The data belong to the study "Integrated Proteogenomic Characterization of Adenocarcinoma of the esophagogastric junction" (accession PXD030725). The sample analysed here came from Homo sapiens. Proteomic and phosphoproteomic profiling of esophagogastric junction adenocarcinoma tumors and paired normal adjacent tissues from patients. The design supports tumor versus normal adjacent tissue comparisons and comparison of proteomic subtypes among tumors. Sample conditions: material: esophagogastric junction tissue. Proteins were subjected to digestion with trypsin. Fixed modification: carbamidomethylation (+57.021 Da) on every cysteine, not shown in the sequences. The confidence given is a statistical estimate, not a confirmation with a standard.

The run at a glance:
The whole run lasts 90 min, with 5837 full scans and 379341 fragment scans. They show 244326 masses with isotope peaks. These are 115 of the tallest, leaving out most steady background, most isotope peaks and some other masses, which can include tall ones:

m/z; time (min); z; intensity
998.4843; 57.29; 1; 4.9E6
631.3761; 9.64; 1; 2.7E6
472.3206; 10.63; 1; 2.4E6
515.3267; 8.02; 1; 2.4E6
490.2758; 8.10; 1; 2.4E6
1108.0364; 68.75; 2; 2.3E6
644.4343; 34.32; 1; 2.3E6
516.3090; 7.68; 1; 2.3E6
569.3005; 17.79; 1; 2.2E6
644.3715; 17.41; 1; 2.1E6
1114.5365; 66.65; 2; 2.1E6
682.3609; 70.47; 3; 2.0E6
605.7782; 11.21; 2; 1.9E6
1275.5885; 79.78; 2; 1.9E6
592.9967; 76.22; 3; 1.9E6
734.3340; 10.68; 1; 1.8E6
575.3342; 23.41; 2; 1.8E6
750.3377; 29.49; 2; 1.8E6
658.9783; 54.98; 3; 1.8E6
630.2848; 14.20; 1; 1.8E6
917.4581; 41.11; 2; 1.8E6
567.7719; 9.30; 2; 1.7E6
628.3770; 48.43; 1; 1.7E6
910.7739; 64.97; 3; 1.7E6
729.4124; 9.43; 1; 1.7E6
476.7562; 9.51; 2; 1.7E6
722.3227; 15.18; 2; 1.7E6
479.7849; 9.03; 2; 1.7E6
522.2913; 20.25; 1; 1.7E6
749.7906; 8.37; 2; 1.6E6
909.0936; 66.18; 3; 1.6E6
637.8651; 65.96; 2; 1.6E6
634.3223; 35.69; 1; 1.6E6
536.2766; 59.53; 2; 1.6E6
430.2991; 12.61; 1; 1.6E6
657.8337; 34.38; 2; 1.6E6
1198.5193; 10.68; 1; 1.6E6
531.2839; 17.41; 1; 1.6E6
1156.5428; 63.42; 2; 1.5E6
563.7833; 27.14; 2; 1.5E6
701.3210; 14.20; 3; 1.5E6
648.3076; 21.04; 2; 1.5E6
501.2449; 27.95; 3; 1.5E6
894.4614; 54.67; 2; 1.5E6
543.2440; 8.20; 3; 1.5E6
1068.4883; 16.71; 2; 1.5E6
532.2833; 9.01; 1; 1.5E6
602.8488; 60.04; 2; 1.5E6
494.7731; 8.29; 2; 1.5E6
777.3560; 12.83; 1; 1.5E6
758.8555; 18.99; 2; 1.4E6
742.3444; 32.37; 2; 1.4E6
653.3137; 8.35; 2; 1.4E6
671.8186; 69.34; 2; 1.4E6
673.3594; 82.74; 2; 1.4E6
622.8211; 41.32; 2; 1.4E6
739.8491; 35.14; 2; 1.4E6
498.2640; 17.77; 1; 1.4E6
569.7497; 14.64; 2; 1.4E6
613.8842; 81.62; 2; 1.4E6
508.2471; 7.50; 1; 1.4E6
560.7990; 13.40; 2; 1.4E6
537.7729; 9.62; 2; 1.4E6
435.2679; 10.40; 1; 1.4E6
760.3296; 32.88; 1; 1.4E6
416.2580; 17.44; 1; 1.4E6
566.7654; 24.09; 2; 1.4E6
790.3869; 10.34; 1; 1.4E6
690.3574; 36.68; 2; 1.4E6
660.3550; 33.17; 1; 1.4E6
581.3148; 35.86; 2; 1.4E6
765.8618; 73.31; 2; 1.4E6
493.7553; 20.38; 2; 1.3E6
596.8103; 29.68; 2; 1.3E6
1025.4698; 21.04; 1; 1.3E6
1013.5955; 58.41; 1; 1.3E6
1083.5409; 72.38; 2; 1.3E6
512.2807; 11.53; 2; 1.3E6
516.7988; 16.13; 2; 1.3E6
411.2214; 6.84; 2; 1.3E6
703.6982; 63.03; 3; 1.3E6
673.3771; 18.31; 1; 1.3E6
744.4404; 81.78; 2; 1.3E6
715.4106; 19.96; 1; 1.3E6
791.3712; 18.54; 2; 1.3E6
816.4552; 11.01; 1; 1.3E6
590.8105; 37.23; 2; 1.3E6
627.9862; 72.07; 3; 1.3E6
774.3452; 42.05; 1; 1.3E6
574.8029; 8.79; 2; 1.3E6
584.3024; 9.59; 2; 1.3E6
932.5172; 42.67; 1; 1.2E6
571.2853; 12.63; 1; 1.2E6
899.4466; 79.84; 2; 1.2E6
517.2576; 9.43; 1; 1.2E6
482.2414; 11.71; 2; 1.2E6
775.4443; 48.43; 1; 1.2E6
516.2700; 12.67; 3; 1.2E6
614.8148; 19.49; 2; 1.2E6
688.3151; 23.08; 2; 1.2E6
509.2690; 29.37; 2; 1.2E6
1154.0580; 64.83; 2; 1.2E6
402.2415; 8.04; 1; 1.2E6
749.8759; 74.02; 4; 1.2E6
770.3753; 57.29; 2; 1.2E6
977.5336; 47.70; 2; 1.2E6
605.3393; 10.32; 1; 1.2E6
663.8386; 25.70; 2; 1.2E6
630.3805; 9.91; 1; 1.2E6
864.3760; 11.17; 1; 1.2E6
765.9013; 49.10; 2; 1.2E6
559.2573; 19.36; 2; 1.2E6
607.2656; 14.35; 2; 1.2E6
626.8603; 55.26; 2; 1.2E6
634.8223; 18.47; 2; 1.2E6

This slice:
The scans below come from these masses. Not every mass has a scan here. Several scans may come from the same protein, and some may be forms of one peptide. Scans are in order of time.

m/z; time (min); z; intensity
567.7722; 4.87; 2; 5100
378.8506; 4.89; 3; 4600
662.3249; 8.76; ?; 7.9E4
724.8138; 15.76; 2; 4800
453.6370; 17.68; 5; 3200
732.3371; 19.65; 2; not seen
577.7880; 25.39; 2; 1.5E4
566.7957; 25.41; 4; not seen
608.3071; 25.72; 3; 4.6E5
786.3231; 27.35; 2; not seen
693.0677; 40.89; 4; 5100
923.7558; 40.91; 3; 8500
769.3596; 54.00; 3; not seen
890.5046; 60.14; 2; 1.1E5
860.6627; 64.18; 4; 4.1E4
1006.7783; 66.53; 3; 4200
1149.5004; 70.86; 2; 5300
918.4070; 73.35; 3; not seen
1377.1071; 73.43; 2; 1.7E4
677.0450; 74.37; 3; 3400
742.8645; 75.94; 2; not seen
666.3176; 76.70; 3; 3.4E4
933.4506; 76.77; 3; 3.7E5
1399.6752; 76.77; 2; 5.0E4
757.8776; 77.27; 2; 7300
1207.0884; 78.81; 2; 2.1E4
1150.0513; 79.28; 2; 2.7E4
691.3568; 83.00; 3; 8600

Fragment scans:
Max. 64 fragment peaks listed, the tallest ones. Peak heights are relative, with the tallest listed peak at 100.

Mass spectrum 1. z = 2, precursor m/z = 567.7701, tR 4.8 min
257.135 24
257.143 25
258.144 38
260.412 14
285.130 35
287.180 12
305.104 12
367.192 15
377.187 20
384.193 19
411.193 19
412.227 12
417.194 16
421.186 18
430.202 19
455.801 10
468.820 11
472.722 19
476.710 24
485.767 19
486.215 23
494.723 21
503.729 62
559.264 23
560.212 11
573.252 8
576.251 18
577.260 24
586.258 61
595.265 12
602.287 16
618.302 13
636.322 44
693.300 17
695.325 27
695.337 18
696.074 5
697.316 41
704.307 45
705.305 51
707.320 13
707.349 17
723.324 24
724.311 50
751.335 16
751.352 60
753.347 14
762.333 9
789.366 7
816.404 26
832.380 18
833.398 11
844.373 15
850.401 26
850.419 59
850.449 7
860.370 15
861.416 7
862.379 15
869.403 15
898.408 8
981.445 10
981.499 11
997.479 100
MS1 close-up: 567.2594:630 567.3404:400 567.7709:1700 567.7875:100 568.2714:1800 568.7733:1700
Matches:
1. HFVDSHHQK (confidence 99%)
Protein: Staphylococcal nuclease domain-containing protein 1 (SND1, Q7KZF4)
Peak assignments:
m/z 412.227: y3+
m/z 636.322: y5+
m/z 751.352: y6+
m/z 850.419: y7+
m/z 997.479: y8+
m/z 285.130: b2+
m/z 586.258: b5+
m/z 723.324: b6+
m/z 860.370: b7+
m/z 494.723: b8++
m/z 258.144: y2-NH3+
m/z 618.302: y5-H2O+
m/z 833.398: y7-NH3+
m/z 417.194: y7-NH3++
m/z 705.305: b6-H2O+
m/z 486.215: b8-NH3++
m/z 257.143: a2+
m/z 695.325: a6+
m/z 832.380: a7+
m/z 559.264: precursor-NH3++

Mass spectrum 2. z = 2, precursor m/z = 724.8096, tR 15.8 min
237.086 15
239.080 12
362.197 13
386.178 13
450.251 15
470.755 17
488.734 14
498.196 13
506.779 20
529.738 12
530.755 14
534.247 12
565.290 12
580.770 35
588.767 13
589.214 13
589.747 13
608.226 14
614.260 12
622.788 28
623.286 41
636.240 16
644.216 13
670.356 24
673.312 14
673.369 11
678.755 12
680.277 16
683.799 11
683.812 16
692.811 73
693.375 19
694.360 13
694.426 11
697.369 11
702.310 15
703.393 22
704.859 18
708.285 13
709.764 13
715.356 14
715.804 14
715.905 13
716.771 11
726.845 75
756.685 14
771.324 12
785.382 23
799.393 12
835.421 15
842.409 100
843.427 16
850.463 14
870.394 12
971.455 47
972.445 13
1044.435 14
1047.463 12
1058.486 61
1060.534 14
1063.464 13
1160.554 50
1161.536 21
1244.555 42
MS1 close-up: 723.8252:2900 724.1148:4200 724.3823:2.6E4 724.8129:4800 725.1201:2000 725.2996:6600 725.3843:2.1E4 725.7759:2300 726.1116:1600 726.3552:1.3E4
Matches:
1. GM[Oxidation]WSEGN[Deamidated]GSHTIR (confidence 98%)
Protein: Staphylococcal nuclease domain-containing protein 1 (SND1, Q7KZF4)
Peak assignments:
m/z 670.356: y6+
m/z 785.382: y7+
m/z 842.409: y8+
m/z 971.455: y9+
m/z 1058.486: y10+
m/z 529.738: y10++
m/z 1244.555: y11+
m/z 622.788: y11++
m/z 614.260: y11-NH3++
m/z 589.214: b5-H2O+
m/z 692.811: precursor-CH4SO++
m/z 715.804: precursor-H2O++
m/z 623.286: y11++ M+1

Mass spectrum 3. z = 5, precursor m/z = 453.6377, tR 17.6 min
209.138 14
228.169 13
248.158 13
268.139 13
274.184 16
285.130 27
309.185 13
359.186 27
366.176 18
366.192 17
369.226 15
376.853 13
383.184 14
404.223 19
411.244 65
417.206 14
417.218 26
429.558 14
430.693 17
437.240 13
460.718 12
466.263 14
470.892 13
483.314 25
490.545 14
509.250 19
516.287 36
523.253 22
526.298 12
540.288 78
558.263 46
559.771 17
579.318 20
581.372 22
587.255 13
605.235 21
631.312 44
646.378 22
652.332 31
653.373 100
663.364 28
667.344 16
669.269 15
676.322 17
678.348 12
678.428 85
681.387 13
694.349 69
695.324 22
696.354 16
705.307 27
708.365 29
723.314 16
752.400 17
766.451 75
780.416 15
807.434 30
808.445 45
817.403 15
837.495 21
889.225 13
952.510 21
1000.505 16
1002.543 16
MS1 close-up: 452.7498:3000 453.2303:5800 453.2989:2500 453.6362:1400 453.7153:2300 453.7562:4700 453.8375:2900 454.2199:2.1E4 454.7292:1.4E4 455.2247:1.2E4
Matches:
1. HFVDSHHQKPVN[Deamidated]AIIEHVR (confidence 95%)
Protein: Staphylococcal nuclease domain-containing protein 1 (SND1, Q7KZF4)
Peak assignments:
m/z 274.184: y2+
m/z 411.244: y3+
m/z 540.288: y4+
m/z 653.373: y5+
m/z 766.451: y6+
m/z 837.495: y7+
m/z 952.510: y8+
m/z 526.298: y9++
m/z 285.130: b2+
m/z 723.314: b6+
m/z 430.693: b7++
m/z 523.253: y4-NH3+
m/z 366.192: b3-H2O+
m/z 705.307: b6-H2O+
m/z 695.324: a6+
m/z 366.176: internal EHV

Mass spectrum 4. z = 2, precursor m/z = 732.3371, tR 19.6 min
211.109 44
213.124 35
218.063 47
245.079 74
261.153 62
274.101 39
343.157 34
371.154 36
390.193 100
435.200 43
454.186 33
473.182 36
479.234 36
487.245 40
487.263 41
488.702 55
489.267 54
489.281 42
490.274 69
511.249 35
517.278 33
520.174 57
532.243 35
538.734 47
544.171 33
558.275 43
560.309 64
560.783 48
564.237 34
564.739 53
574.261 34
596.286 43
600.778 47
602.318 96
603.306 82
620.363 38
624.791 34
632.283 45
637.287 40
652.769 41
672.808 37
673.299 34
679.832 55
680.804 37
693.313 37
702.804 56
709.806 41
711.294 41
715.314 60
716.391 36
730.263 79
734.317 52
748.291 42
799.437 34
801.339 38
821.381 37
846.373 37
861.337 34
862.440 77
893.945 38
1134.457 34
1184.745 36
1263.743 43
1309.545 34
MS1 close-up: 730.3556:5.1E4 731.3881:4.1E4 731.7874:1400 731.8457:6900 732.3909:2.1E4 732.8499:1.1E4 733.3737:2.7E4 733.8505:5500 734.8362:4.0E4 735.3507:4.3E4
Matches:
1. EVDEQM[Oxidation]LNVQ[Deamidated]NK (confidence 60%)
2. EVDEQM[Oxidation]LNVQN[Deamidated]K (confidence 30%)
The site of the modification is ambiguous.
Protein: Tubulin beta chain (TUBB, P07437) (or a close relative)
Peak assignments (first sequence):
m/z 261.153: y2+
m/z 390.193: y3+
m/z 489.267: y4+
m/z 603.306: y5+
m/z 716.391: y6+
m/z 473.182: b4+
m/z 748.291: b6+
m/z 211.109: b2-H2O+
m/z 730.263: b6-H2O+

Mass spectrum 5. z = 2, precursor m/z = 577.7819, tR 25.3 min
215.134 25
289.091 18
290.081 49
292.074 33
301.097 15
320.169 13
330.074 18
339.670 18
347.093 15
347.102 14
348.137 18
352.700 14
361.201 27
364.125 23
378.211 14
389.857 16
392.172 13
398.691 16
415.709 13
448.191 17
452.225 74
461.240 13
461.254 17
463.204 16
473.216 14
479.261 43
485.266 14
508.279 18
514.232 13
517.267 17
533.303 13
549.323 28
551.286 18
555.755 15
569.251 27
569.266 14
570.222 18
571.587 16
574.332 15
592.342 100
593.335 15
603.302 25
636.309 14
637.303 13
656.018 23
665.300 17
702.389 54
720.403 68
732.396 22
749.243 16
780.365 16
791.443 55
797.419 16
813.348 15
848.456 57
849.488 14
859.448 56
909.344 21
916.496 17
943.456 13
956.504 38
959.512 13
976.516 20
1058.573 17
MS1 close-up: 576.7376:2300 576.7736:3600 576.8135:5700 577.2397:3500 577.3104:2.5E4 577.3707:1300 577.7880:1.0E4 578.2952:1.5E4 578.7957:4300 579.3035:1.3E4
Matches:
1. EIVHIQAGQC (confidence 50%)
2. EIVHLQAGQC (confidence 50%)
These differ only by I and L, which have the same mass.
Protein: Tubulin beta chain (TUBB, P07437) (or a close relative)
Peak assignments (first sequence):
m/z 364.125: y3+
m/z 813.348: y7+
m/z 479.261: b4+
m/z 592.342: b5+
m/z 720.403: b6+
m/z 791.443: b7+
m/z 848.456: b8+
m/z 976.516: b9+
m/z 290.081: y2-NH3+
m/z 347.102: y3-NH3+
m/z 461.254: b4-H2O+
m/z 574.332: b5-H2O+
m/z 702.389: b6-H2O+
m/z 215.134: a2+
m/z 569.266: precursor-NH3++

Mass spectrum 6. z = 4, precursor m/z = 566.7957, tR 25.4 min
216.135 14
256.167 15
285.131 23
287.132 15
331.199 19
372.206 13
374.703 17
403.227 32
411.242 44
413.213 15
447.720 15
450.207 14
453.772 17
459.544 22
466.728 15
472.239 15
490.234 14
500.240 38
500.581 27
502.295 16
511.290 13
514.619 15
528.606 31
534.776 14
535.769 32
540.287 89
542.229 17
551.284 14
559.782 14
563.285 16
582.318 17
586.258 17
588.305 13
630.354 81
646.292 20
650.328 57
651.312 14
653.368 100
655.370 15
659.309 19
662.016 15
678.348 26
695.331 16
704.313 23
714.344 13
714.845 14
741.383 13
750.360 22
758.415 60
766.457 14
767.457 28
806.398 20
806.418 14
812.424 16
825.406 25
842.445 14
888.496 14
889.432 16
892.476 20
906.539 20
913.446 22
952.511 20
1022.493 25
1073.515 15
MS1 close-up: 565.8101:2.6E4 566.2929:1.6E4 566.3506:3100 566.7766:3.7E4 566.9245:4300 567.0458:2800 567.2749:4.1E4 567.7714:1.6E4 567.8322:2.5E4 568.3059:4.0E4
Same neutral mass as scan 3, at another charge, but 8 min later. Shared peaks include that scan's b2+, y3+, y4+, y5+, y6+ and y8+.
Matches:
1. HFVDSHHQKPVN[Deamidated]AIIEHVR (confidence 95%)
Protein: Staphylococcal nuclease domain-containing protein 1 (SND1, Q7KZF4)
Peak assignments:
m/z 411.242: y3+
m/z 540.287: y4+
m/z 653.368: y5+
m/z 766.457: y6+
m/z 952.511: y8+
m/z 514.619: y13+++
m/z 285.131: b2+
m/z 586.258: b5+
m/z 714.344: b12++
m/z 500.240: b13+++
m/z 806.398: b14++
m/z 630.354: y11-NH3++
m/z 714.845: b12++ M+1

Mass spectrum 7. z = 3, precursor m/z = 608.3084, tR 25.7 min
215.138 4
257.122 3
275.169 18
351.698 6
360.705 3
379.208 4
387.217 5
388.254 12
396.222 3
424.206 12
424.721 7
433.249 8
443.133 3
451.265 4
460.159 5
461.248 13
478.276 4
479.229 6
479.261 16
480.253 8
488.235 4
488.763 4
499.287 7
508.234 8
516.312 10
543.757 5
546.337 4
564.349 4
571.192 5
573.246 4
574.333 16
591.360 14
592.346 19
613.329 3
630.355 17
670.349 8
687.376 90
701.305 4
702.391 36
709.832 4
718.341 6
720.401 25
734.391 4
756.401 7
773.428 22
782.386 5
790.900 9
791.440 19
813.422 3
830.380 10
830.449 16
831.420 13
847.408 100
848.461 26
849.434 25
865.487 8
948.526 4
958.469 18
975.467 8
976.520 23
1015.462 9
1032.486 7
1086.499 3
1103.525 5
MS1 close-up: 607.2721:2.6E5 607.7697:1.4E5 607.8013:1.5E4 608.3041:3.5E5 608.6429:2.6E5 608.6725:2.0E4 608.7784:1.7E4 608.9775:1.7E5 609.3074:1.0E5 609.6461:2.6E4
Matches:
1. EIVHIQAGQCGNQIGAK (confidence 50%)
2. EIVHLQAGQCGNQIGAK (confidence 50%)
These differ only by I and L, which have the same mass.
Protein: Tubulin beta chain (TUBB, P07437) (or a close relative)
Peak assignments (first sequence):
m/z 275.169: y3+
m/z 388.254: y4+
m/z 516.312: y5+
m/z 630.355: y6+
m/z 687.376: y7+
m/z 847.408: y8+
m/z 424.206: y8++
m/z 975.467: y9+
m/z 488.235: y9++
m/z 1032.486: y10+
m/z 1103.525: y11+
m/z 790.900: y15++
m/z 479.261: b4+
m/z 592.346: b5+
m/z 720.401: b6+
m/z 360.705: b6++
m/z 791.440: b7+
m/z 396.222: b7++
m/z 848.461: b8+
m/z 976.520: b9+
m/z 488.763: b9++
m/z 718.341: b13++
m/z 499.287: y5-NH3+
m/z 613.329: y6-NH3+
m/z 670.349: y7-NH3+
m/z 830.380: y8-NH3+
m/z 1015.462: y10-NH3+
m/z 508.234: y10-NH3++
m/z 1086.499: y11-NH3+
m/z 543.757: y11-NH3++
m/z 782.386: y15-NH3++
m/z 461.248: b4-H2O+
m/z 574.333: b5-H2O+
m/z 702.391: b6-H2O+
m/z 351.698: b6-H2O++
m/z 773.428: b7-H2O+
m/z 387.217: b7-H2O++
m/z 830.449: b8-H2O+
m/z 480.253: b9-NH3++
m/z 709.832: b13-NH3++
m/z 215.138: a2+
m/z 451.265: a4+
m/z 564.349: a5+
m/z 948.526: a9+
m/z 257.122: internal QAG
m/z 379.208: internal HIQ
m/z 460.159: internal QCGN
m/z 478.276: internal VHIQ

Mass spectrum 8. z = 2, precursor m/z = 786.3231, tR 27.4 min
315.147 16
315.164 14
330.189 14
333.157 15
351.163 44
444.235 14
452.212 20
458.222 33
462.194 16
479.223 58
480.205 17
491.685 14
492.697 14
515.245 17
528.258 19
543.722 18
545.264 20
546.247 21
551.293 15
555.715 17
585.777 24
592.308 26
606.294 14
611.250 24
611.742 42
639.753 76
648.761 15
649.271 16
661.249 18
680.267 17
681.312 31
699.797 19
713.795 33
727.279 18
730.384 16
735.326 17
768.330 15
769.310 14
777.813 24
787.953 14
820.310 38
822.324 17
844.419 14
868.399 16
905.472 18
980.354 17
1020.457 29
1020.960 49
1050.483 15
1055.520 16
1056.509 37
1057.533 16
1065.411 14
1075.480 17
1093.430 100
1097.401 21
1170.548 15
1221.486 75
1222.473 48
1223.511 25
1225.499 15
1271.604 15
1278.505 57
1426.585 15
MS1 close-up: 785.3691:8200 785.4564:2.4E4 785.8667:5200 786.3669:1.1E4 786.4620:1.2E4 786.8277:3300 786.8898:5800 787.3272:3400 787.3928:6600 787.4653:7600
Matches:
1. KEAESCDCLQGFQ (confidence 99%)
Protein: Tubulin beta chain (TUBB, P07437) (or a close relative)
Peak assignments:
m/z 351.163: y3+
m/z 479.223: y4+
m/z 592.308: y5+
m/z 458.222: b4+
m/z 545.264: b5+
m/z 820.310: b7+
m/z 980.354: b8+
m/z 1093.430: b9+
m/z 1221.486: b10+
m/z 611.250: b10++
m/z 1278.505: b11+
m/z 639.753: b11++
m/z 333.157: y3-H2O+
m/z 462.194: y4-NH3+
m/z 735.326: y6-NH3+
m/z 1097.401: y9-NH3+
m/z 777.813: precursor-NH3++

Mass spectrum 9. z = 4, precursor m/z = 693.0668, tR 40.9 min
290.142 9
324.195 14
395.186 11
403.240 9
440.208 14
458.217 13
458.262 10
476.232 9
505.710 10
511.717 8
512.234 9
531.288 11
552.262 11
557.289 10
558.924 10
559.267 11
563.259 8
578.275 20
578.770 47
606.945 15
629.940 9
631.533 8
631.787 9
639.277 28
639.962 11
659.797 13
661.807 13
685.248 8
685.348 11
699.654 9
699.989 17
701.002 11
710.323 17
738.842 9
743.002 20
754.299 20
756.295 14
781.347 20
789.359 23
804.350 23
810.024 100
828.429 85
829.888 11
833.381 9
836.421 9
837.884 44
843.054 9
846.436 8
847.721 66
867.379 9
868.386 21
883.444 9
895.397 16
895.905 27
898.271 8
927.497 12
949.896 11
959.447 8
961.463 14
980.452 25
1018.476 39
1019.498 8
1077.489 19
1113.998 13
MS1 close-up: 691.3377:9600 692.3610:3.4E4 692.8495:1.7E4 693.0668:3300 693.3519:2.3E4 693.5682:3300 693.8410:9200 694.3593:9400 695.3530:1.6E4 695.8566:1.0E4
Matches:
1. EVISDEHGIDPTGTYHGDSDLQLDR (confidence 99%)
Protein: Tubulin beta chain (TUBB, P07437)
Peak assignments:
m/z 290.142: y2+
m/z 531.288: y4+
m/z 846.436: y7+
m/z 961.463: y8+
m/z 1018.476: y9+
m/z 578.275: y10++
m/z 659.797: y11++
m/z 440.208: y11+++
m/z 710.323: y12++
m/z 738.842: y13++
m/z 789.359: y14++
m/z 837.884: y15++
m/z 558.924: y15+++
m/z 895.397: y16++
m/z 699.654: y19+++
m/z 810.024: y22+++
m/z 847.721: y23+++
m/z 867.379: b8+
m/z 980.452: b9+
m/z 828.429: y7-H2O+
m/z 324.195: b3-H2O+
m/z 1077.489: b10-H2O+
m/z 895.905: b17-H2O++
m/z 699.989: y19+++ M+1

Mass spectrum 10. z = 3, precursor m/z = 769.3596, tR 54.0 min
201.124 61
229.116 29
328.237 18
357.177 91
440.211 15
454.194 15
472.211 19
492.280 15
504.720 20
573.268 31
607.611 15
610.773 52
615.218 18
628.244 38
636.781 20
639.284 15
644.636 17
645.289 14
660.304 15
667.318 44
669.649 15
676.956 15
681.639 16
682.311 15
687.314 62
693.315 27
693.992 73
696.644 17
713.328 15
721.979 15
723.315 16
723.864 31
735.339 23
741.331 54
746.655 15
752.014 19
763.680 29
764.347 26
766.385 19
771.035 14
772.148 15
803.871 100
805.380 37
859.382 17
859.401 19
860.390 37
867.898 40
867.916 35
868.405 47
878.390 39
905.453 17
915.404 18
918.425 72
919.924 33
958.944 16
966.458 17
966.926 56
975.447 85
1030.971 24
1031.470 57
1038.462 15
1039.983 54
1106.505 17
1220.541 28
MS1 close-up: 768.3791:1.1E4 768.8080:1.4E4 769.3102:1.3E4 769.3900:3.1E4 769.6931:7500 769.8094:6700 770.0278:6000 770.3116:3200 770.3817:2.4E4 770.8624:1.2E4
Matches:
1. DIQNTQCLLNVEHLSAGCPH (confidence 99%)
Protein: Staphylococcal nuclease domain-containing protein 1 (SND1, Q7KZF4)
Peak assignments:
m/z 628.244: y6+
m/z 741.331: y7+
m/z 878.390: y8+
m/z 1106.505: y10+
m/z 1220.541: y11+
m/z 610.773: y11++
m/z 667.318: y12++
m/z 723.864: y13++
m/z 803.871: y14++
m/z 867.898: y15++
m/z 918.425: y16++
m/z 975.447: y17++
m/z 693.315: y18+++
m/z 229.116: b2+
m/z 357.177: b3+
m/z 723.315: y7-H2O+
m/z 860.390: y8-H2O+
m/z 859.401: y15-NH3++
m/z 966.926: y17-NH3++
m/z 1030.971: y18-NH3++
m/z 454.194: b4-NH3+
m/z 682.311: b6-H2O+
m/z 201.124: a2+
m/z 763.680: precursor-NH3+++
m/z 472.211: internal QNTQ
m/z 868.405: y15++ M+1
m/z 1031.470: y18-NH3++ M+1

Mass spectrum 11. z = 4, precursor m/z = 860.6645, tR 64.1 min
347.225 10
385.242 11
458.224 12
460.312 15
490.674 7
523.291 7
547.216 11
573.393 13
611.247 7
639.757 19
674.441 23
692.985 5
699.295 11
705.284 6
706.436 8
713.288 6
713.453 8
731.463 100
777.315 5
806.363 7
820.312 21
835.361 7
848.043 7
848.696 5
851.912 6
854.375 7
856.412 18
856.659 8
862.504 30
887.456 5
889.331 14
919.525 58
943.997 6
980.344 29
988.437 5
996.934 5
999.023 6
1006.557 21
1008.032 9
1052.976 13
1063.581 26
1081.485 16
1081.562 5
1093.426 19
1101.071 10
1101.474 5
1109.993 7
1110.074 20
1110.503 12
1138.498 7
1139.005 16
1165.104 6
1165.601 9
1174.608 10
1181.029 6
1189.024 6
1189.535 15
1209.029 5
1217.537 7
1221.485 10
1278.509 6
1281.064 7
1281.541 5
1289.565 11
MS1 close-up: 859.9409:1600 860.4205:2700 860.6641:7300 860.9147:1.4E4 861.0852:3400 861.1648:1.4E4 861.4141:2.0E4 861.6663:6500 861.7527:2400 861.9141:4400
Relative to scan 8, this peptide measures about 1868.00 Da heavier. Shared peaks include that scan's b4+, b7+, b8+, b9+, b10+, b10++, b11+ and b11++.
Matches:
1. KEAESCDCLQGFQLTHSLGGGTGSGMGTLLISK (confidence 65%)
2. KEAESCDCLQGFQLTHSLGGGTGSGMGTLLLSK (confidence 35%)
These differ only by I and L, which have the same mass.
Protein: Tubulin beta chain (TUBB, P07437) (or a close relative)
Peak assignments (first sequence):
m/z 347.225: y3+
m/z 460.312: y4+
m/z 573.393: y5+
m/z 674.441: y6+
m/z 731.463: y7+
m/z 862.504: y8+
m/z 919.525: y9+
m/z 1006.557: y10+
m/z 1063.581: y11+
m/z 887.456: y19++
m/z 943.997: y20++
m/z 1008.032: y21++
m/z 1081.562: y22++
m/z 1110.074: y23++
m/z 458.224: b4+
m/z 705.284: b6+
m/z 820.312: b7+
m/z 980.344: b8+
m/z 490.674: b8++
m/z 1093.426: b9+
m/z 547.216: b9++
m/z 1221.485: b10+
m/z 611.247: b10++
m/z 1278.509: b11+
m/z 639.757: b11++
m/z 713.288: b12++
m/z 777.315: b13++
m/z 1052.976: b18++
m/z 1081.485: b19++
m/z 1109.993: b20++
m/z 1138.498: b21++
m/z 1189.024: b22++
m/z 1217.537: b23++
m/z 1289.565: b25++
m/z 713.453: y7-H2O+
m/z 523.291: y11-H2O++
m/z 999.023: y21-H2O++
m/z 1101.071: y23-H2O++
m/z 1165.104: y24-H2O++
m/z 1165.601: y24-NH3++
m/z 1101.474: b20-NH3++
m/z 1209.029: b23-NH3++
m/z 1281.064: b25-NH3++
m/z 856.412: precursor-NH3++++
m/z 385.242: internal GTLL
m/z 856.659: precursor-NH3++++ M+1
m/z 1110.503: b20++ M+1
m/z 1139.005: b21++ M+1
m/z 1189.535: b22++ M+1

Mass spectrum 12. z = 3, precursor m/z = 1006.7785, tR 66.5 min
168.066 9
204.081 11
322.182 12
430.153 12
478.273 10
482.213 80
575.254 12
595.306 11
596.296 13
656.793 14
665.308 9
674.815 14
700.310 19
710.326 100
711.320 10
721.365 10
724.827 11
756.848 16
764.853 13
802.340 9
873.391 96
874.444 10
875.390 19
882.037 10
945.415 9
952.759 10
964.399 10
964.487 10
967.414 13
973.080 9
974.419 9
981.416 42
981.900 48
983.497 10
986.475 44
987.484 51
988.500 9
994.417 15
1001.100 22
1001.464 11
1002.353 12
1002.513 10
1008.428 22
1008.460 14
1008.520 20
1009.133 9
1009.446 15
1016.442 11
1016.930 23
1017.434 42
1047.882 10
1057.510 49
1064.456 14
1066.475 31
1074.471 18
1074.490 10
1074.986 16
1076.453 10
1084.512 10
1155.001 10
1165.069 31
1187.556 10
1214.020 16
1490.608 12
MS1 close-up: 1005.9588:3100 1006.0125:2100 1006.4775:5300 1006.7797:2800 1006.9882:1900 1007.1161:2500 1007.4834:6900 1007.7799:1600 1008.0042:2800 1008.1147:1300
Matches:
1. HQLVENTDETYCIDNEALYDICFR (confidence 90%)
Protein: Tubulin beta chain (TUBB, P07437) (or a close relative)
Peak assignments:
m/z 322.182: y2+
m/z 482.213: y3+
m/z 595.306: y4+
m/z 710.326: y5+
m/z 873.391: y6+
m/z 986.475: y7+
m/z 1057.510: y8+
m/z 764.853: y12++
m/z 478.273: b4+
m/z 721.365: b6+
m/z 1066.475: b9+
m/z 1490.608: b12+
m/z 981.416: b16++
m/z 1016.930: b17++
m/z 1155.001: b19++
m/z 575.254: b10-H2O++
m/z 656.793: b11-H2O++
m/z 1008.428: b17-NH3++
m/z 1064.456: b18-H2O++
m/z 1001.100: precursor-NH3+++
m/z 430.153: internal DNEA
m/z 987.484: y7+ M+1
m/z 1017.434: b17++ M+1

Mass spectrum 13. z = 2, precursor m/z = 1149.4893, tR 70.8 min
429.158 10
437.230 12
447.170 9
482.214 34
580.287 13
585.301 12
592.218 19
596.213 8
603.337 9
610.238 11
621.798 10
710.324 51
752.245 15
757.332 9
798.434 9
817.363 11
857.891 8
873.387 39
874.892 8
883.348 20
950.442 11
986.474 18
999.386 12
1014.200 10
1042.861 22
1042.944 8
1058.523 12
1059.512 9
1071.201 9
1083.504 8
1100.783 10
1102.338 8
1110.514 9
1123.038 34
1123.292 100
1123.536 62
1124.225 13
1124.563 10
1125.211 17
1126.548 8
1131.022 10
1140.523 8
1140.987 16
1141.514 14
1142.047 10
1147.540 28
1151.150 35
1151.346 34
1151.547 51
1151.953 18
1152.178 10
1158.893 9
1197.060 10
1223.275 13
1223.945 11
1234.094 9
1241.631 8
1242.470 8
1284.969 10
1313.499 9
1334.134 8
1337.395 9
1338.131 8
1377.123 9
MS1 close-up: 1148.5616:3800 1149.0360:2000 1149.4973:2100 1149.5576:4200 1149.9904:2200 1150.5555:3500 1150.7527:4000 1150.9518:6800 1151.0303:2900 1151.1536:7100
Against scan 12, this peptide measures about 720.35 Da lighter. Shared peaks include that scan's y3+, y5+, y6+ and y7+.
Matches:
1. TDETYCIDNEALYDICFR (confidence 90%)
Protein: Tubulin beta chain (TUBB, P07437) (or a close relative)
Peak assignments:
m/z 482.214: y3+
m/z 710.324: y5+
m/z 873.387: y6+
m/z 986.474: y7+
m/z 447.170: b4+
m/z 610.238: b5+
m/z 883.348: b7+
m/z 429.158: b4-H2O+
m/z 592.218: b5-H2O+
m/z 752.245: b6-H2O+
m/z 1140.987: precursor-NH3++

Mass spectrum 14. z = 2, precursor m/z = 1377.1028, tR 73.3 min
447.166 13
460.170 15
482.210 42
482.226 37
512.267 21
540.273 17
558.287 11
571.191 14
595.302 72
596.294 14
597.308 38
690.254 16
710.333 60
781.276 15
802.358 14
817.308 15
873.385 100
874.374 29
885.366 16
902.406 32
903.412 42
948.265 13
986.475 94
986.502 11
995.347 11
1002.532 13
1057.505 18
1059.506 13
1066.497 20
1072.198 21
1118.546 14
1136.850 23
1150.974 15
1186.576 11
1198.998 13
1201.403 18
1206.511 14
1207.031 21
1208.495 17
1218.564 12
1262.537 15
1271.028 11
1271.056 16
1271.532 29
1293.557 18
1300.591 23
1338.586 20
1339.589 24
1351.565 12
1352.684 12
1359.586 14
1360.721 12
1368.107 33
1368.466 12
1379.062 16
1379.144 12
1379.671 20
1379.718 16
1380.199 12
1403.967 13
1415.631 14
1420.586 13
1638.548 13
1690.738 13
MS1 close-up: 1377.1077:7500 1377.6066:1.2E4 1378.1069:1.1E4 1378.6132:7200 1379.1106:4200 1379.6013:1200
Compared with scan 12, the neutral mass is about 265.12 Da lighter. Shared peaks include that scan's y3+, y4+, y5+, y6+, y7+ and y8+.
Matches:
1. LVENTDETYCIDNEALYDICFR (confidence 99%)
Protein: Tubulin beta chain (TUBB, P07437) (or a close relative)
Peak assignments:
m/z 482.210: y3+
m/z 595.302: y4+
m/z 710.333: y5+
m/z 873.385: y6+
m/z 986.475: y7+
m/z 1057.505: y8+
m/z 1186.576: y9+
m/z 1300.591: y10+
m/z 1415.631: y11+
m/z 1206.511: y19++
m/z 1271.028: y20++
m/z 902.406: b8+
m/z 1338.586: b11+
m/z 1262.537: y20-NH3++
m/z 540.273: b5-NH3+
m/z 885.366: b8-NH3+
m/z 1208.495: b10-NH3+
m/z 1368.107: precursor-H2O++
m/z 460.170: internal ENTD
m/z 1271.532: y20++ M+1
m/z 1339.589: b11+ M+1

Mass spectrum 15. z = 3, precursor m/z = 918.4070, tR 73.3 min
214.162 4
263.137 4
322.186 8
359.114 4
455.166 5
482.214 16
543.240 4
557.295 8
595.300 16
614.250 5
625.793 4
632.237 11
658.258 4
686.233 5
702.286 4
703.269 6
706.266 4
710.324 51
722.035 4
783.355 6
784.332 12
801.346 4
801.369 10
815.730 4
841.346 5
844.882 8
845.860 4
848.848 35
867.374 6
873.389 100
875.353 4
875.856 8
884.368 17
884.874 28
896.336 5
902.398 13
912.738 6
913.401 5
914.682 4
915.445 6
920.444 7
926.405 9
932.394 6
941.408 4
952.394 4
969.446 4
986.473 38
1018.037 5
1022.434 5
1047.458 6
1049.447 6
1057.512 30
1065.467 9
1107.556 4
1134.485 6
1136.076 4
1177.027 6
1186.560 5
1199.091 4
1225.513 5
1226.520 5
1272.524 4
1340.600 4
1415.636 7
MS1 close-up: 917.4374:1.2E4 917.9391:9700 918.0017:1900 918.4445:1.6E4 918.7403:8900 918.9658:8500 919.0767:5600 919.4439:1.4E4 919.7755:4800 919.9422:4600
The same neutral mass as scan 14, at another charge and at about the same time. Shared peaks include scan 14's y3+, y4+, y5+, y6+, y7+, y8+, y9+ and y11+.
Matches:
1. LVENTDETYCIDNEALYDICFR (confidence 99%)
Protein: Tubulin beta chain (TUBB, P07437) (or a close relative)
Peak assignments:
m/z 322.186: y2+
m/z 482.214: y3+
m/z 595.300: y4+
m/z 710.324: y5+
m/z 873.389: y6+
m/z 986.473: y7+
m/z 1057.512: y8+
m/z 1186.560: y9+
m/z 1415.636: y11+
m/z 844.882: y13++
m/z 926.405: y14++
m/z 557.295: b5+
m/z 801.369: b7+
m/z 902.398: b8+
m/z 1065.467: b9+
m/z 1225.513: b10+
m/z 969.446: y7-NH3+
m/z 783.355: b7-H2O+
m/z 784.332: b7-NH3+
m/z 1047.458: b9-H2O+
m/z 912.738: precursor-NH3+++
m/z 1226.520: b10+ M+1

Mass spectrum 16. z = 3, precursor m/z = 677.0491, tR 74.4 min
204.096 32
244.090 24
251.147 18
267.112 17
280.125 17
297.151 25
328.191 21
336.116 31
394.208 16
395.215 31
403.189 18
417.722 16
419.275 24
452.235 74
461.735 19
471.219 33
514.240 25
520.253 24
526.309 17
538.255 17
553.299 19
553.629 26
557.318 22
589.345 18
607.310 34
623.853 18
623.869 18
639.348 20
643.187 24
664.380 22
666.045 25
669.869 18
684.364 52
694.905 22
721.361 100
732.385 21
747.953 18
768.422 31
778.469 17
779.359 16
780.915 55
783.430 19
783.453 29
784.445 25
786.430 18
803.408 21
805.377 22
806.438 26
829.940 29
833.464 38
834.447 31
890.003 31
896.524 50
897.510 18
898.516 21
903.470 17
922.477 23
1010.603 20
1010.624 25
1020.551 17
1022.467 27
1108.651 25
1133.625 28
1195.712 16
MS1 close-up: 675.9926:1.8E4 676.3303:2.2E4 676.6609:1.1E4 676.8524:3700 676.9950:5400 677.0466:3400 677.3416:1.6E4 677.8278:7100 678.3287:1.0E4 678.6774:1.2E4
Matches:
1. LHIDGANLSVLLVEHALSK (confidence 99%)
Protein: Staphylococcal nuclease domain-containing protein 1 (SND1, Q7KZF4)
Peak assignments:
m/z 684.364: y6+
m/z 783.430: y7+
m/z 896.524: y8+
m/z 1108.651: y10+
m/z 1195.712: y11+
m/z 833.464: y16++
m/z 890.003: y17++
m/z 251.147: b2+
m/z 607.310: b6+
m/z 721.361: b7+
m/z 834.447: b8+
m/z 417.722: b8++
m/z 1020.551: b10+
m/z 1133.625: b11+
m/z 623.869: b12++
m/z 806.438: b15++
m/z 898.516: b17++
m/z 589.345: y11-H2O++
m/z 903.470: b9-H2O+
m/z 452.235: b9-H2O++
m/z 664.380: b13-H2O++

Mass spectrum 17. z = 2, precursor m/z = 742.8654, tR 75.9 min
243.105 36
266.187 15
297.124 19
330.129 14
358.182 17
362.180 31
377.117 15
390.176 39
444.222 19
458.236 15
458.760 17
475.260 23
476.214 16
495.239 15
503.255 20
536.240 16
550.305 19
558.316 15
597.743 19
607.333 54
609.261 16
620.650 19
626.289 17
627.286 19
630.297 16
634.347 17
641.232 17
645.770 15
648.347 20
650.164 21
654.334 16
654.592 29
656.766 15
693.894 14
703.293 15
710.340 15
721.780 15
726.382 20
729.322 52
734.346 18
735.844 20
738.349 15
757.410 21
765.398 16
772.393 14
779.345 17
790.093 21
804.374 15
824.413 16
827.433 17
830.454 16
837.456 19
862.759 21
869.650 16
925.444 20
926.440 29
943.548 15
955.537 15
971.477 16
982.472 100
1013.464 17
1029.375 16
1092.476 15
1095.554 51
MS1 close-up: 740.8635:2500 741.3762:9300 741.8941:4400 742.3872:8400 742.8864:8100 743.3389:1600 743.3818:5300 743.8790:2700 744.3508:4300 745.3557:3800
Matches:
1. AGNFIGWLHIDGAN (confidence 85%)
Protein: Staphylococcal nuclease domain-containing protein 1 (SND1, Q7KZF4)
Peak assignments:
m/z 626.289: y6+
m/z 925.444: y8+
m/z 982.472: y9+
m/z 1095.554: y10+
m/z 243.105: b3+
m/z 390.176: b4+
m/z 503.255: b5+
m/z 609.261: y6-NH3+
m/z 729.322: b7-NH3+
m/z 362.180: a4+
m/z 734.346: precursor-NH3++

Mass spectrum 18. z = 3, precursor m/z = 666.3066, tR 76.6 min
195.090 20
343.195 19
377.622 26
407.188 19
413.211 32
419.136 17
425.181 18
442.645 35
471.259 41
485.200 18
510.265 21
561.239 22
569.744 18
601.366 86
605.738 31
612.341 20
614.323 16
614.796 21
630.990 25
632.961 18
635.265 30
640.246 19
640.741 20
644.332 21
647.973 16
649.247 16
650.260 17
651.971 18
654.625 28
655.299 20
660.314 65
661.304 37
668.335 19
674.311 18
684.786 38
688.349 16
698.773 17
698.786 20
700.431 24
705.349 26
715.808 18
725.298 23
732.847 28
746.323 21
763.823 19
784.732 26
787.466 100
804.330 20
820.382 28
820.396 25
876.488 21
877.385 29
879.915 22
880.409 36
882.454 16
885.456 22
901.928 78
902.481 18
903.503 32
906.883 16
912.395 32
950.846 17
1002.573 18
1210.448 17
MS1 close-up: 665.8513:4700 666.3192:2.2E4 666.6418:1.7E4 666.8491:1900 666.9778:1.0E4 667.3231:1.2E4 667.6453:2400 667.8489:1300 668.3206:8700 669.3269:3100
Matches: unassigned

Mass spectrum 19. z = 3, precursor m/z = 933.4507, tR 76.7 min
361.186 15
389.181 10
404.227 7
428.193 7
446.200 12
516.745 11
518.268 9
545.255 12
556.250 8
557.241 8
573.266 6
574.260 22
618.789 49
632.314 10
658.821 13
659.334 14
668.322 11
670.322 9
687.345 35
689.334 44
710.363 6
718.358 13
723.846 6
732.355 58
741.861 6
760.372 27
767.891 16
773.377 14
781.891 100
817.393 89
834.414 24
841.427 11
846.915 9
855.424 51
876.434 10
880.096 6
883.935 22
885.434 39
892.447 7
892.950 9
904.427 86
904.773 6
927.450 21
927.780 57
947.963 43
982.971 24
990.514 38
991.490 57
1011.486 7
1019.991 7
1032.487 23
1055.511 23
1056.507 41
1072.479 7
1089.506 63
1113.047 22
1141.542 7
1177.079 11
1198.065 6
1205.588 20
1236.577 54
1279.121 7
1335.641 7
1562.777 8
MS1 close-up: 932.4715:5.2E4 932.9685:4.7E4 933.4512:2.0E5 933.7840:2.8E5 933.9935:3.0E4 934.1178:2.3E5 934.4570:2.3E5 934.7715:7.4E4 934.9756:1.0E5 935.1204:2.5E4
Matches:
1. SGPFGQIFRPDNFVFGQSGAGNNWAK (confidence 99%)
Protein: Tubulin beta chain (TUBB, P07437) (or a close relative)
Peak assignments:
m/z 404.227: y3+
m/z 518.268: y4+
m/z 632.314: y5+
m/z 689.334: y6+
m/z 760.372: y7+
m/z 817.393: y8+
m/z 904.427: y9+
m/z 1032.487: y10+
m/z 516.745: y10++
m/z 1089.506: y11+
m/z 545.255: y11++
m/z 1236.577: y12+
m/z 618.789: y12++
m/z 1335.641: y13+
m/z 668.322: y13++
m/z 741.861: y14++
m/z 982.971: y18++
m/z 1056.507: y19++
m/z 1113.047: y20++
m/z 1177.079: y21++
m/z 1205.588: y22++
m/z 1279.121: y23++
m/z 885.434: y24+++
m/z 389.181: b4+
m/z 446.200: b5+
m/z 574.260: b6+
m/z 687.345: b7+
m/z 834.414: b8+
m/z 990.514: b9+
m/z 658.821: b12++
m/z 732.355: b13++
m/z 1562.777: b14+
m/z 781.891: b14++
m/z 855.424: b15++
m/z 883.935: b16++
m/z 947.963: b17++
m/z 1019.991: b19++
m/z 1055.511: b20++
m/z 1198.065: b23++
m/z 1072.479: y11-NH3+
m/z 428.193: b5-H2O+
m/z 556.250: b6-H2O+
m/z 557.241: b6-NH3+
m/z 670.322: b7-NH3+
m/z 723.846: b13-NH3++
m/z 773.377: b14-NH3++
m/z 846.915: b15-NH3++
m/z 1011.486: b19-NH3++
m/z 361.186: a4+
m/z 927.450: precursor-H2O+++
m/z 927.780: precursor-NH3+++
m/z 573.266: internal PDNFV

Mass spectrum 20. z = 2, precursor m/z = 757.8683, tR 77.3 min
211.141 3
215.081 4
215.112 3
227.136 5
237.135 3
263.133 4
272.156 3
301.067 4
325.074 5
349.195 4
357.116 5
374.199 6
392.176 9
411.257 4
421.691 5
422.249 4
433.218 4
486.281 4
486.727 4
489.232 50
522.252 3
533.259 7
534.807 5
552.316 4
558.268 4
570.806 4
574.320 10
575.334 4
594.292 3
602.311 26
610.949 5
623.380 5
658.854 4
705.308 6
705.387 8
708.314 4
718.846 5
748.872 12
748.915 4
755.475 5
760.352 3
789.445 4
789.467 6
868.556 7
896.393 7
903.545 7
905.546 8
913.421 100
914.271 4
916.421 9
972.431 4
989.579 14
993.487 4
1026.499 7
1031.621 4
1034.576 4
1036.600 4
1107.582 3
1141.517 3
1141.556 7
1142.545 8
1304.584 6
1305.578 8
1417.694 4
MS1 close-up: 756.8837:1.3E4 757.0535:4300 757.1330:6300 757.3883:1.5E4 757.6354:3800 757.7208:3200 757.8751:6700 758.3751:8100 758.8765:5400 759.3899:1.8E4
Matches:
1. PLYDIPYMFEAR (confidence 99%)
Protein: Staphylococcal nuclease domain-containing protein 1 (SND1, Q7KZF4)
Peak assignments:
m/z 913.421: y7+
m/z 1026.499: y8+
m/z 1141.517: y9+
m/z 1304.584: y10+
m/z 1417.694: y11+
m/z 211.141: b2+
m/z 374.199: b3+
m/z 489.232: b4+
m/z 602.311: b5+
m/z 993.487: b8+
m/z 896.393: y7-NH3+
m/z 574.320: a5+
m/z 748.872: precursor-H2O++
m/z 392.176: internal LYD
m/z 1305.578: y10+ M+1

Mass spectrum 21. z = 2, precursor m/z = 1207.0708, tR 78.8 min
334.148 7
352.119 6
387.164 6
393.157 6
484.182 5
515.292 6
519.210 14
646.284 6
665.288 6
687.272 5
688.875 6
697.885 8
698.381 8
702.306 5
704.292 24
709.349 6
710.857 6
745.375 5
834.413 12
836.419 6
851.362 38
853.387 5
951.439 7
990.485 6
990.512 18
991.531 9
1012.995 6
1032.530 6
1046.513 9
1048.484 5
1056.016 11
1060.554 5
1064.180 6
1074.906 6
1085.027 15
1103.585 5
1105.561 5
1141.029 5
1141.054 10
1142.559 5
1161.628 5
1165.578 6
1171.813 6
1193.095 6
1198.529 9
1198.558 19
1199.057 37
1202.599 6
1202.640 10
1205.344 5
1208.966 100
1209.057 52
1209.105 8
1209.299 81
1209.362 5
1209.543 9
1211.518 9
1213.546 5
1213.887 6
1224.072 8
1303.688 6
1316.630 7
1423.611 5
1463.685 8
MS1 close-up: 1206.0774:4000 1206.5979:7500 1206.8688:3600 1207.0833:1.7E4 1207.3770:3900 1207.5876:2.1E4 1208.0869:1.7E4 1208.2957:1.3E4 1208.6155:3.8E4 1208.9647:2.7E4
Against scan 19, this peptide measures about 385.20 Da lighter. Recurring here: scan 19's b8+ and b9+. Shifted by that mass, divided by the ion's charge: scan 19's y11+ to 704.292 (y8+ here), y12+ to 851.362 (y9+ here), y22++ to 1012.995 (y19++ here).
Matches:
1. SGPFGQIFRPDNFVFGQSGAGNN (confidence 90%)
Protein: Tubulin beta chain (TUBB, P07437) (or a close relative)
Peak assignments:
m/z 519.210: y6+
m/z 704.292: y8+
m/z 851.362: y9+
m/z 1423.611: y14+
m/z 1012.995: y19++
m/z 834.413: b8+
m/z 990.512: b9+
m/z 1202.599: b11+
m/z 1316.630: b12+
m/z 1463.685: b13+
m/z 1141.054: b22++
m/z 687.272: y8-NH3+
m/z 1046.513: b20-H2O++
m/z 1198.558: precursor-NH3++
m/z 1199.057: precursor-NH3++ M+1

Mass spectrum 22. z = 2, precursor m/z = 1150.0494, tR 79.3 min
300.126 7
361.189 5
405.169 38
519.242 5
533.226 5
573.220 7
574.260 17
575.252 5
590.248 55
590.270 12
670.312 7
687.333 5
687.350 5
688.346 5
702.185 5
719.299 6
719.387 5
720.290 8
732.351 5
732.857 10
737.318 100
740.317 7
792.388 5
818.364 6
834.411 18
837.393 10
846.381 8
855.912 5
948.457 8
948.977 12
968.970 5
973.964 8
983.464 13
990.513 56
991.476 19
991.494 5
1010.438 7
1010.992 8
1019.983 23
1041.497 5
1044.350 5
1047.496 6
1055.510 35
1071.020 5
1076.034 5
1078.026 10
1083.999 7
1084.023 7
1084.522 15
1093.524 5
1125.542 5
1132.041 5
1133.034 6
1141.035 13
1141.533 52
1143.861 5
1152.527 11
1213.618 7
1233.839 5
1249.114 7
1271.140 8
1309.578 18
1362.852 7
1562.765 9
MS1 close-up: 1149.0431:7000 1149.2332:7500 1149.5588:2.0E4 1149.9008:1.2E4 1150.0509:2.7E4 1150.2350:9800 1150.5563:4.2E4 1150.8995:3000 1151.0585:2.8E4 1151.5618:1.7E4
Compared with scan 21, the neutral mass is about 114.04 Da lighter. The peaks in common include that scan's b8+ and b9+. Shifted by that mass, divided by the ion's charge: that scan's b22++ to 1084.023 (b21++ here), y6+ to 405.169 (y5+ here), y8+ to 590.248 (y7+ here), y9+ to 737.318 (y8+ here), y14+ to 1309.578 (y13+ here).
Matches:
1. SGPFGQIFRPDNFVFGQSGAGN (confidence 99%)
Protein: Tubulin beta chain (TUBB, P07437) (or a close relative)
Peak assignments:
m/z 405.169: y5+
m/z 533.226: y6+
m/z 590.248: y7+
m/z 737.318: y8+
m/z 983.464: y10+
m/z 1309.578: y13+
m/z 1078.026: y20++
m/z 574.260: b6+
m/z 687.350: b7+
m/z 834.411: b8+
m/z 990.513: b9+
m/z 732.351: b13++
m/z 1562.765: b14+
m/z 991.476: b18++
m/z 1019.983: b19++
m/z 1055.510: b20++
m/z 1084.023: b21++
m/z 573.220: y7-NH3+
m/z 719.299: y8-H2O+
m/z 720.290: y8-NH3+
m/z 818.364: y9-H2O+
m/z 670.312: b7-NH3+
m/z 1010.992: b19-H2O++
m/z 1141.035: precursor-H2O++
m/z 1141.533: precursor-NH3++
m/z 361.189: internal NFV
m/z 1084.522: b21++ M+1

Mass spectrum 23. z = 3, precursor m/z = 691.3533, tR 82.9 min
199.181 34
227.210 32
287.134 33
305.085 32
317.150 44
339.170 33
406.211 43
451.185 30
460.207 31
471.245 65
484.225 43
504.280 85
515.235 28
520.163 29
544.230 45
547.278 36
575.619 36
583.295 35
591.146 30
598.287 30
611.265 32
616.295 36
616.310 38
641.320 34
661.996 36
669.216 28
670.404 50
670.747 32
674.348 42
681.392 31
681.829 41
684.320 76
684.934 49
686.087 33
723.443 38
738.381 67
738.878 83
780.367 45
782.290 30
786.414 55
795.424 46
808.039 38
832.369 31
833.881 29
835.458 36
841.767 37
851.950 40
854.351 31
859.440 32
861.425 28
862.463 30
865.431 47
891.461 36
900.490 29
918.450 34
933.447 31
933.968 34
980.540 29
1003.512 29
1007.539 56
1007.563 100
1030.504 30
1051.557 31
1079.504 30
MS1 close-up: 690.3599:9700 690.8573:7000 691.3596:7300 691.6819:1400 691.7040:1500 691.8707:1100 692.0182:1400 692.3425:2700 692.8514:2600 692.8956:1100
Matches:
1. [Gln->pyro-Glu]-QMLQLLMNHLANVANNHK (confidence 90%)
Protein: Rho GTPase-activating protein 26 (ARHGAP26, Q9UNA1)
Peak assignments:
m/z 583.295: y5+
m/z 980.540: y9+
m/z 616.310: y11++
m/z 681.829: y12++
m/z 738.381: y13++
m/z 484.225: b4+
m/z 786.414: y14-NH3++
m/z 738.878: y13++ M+1

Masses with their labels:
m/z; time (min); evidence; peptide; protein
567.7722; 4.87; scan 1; HFVDSHHQK; SND1
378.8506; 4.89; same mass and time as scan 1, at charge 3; HFVDSHHQK; SND1
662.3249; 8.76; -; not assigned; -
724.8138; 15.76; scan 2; GM[Oxidation]WSEGN[Deamidated]GSHTIR; SND1
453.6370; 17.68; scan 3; HFVDSHHQKPVN[Deamidated]AIIEHVR; SND1
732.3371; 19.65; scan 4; EVDEQM[Oxidation]LNVQ[Deamidated]NK (site uncertain); TUBB (or a close relative)
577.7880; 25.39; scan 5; EIVHIQAGQC (I or L uncertain); TUBB (or a close relative)
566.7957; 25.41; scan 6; HFVDSHHQKPVN[Deamidated]AIIEHVR; SND1
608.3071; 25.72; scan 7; EIVHIQAGQCGNQIGAK (I or L uncertain); TUBB (or a close relative)
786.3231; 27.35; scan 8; KEAESCDCLQGFQ; TUBB (or a close relative)
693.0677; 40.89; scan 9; EVISDEHGIDPTGTYHGDSDLQLDR; TUBB
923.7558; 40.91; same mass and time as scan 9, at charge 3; EVISDEHGIDPTGTYHGDSDLQLDR; TUBB
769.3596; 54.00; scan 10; DIQNTQCLLNVEHLSAGCPH; SND1
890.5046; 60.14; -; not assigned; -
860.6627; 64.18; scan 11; KEAESCDCLQGFQLTHSLGGGTGSGMGTLLISK (I or L uncertain); TUBB (or a close relative)
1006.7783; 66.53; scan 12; HQLVENTDETYCIDNEALYDICFR; TUBB (or a close relative)
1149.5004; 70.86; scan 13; TDETYCIDNEALYDICFR; TUBB (or a close relative)
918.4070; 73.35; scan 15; LVENTDETYCIDNEALYDICFR; TUBB (or a close relative)
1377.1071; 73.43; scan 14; LVENTDETYCIDNEALYDICFR; TUBB (or a close relative)
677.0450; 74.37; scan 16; LHIDGANLSVLLVEHALSK; SND1
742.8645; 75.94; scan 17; AGNFIGWLHIDGAN; SND1
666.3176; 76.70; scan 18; not assigned; -
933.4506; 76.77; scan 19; SGPFGQIFRPDNFVFGQSGAGNNWAK; TUBB (or a close relative)
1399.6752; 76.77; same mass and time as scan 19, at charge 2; SGPFGQIFRPDNFVFGQSGAGNNWAK; TUBB (or a close relative)
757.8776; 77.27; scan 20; PLYDIPYMFEAR; SND1
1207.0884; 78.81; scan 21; SGPFGQIFRPDNFVFGQSGAGNN; TUBB (or a close relative)
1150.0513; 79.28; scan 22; SGPFGQIFRPDNFVFGQSGAGN; TUBB (or a close relative)
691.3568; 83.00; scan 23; [Gln->pyro-Glu]-QMLQLLMNHLANVANNHK; ARHGAP26

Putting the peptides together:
- Scans 1, 2, 3, 6, 10, 16, 17 and 20: 7 peptides of Staphylococcal nuclease domain-containing protein 1 (SND1, Q7KZF4). These scans cover residues 162-174, 185-203, 392-403, 604-629 and 820-839 of its 910 residues.
- Scans 4, 5, 7, 8, 9, 11, 12, 13, 14, 15, 19, 21 and 22: 12 peptides of Tubulin beta chain (TUBB, P07437). These scans cover residues 3-19, 22-46, 78-103, 122-154, 190-213 and 325-336 of its 444 residues. 11 of the peptides could also come from a close relative.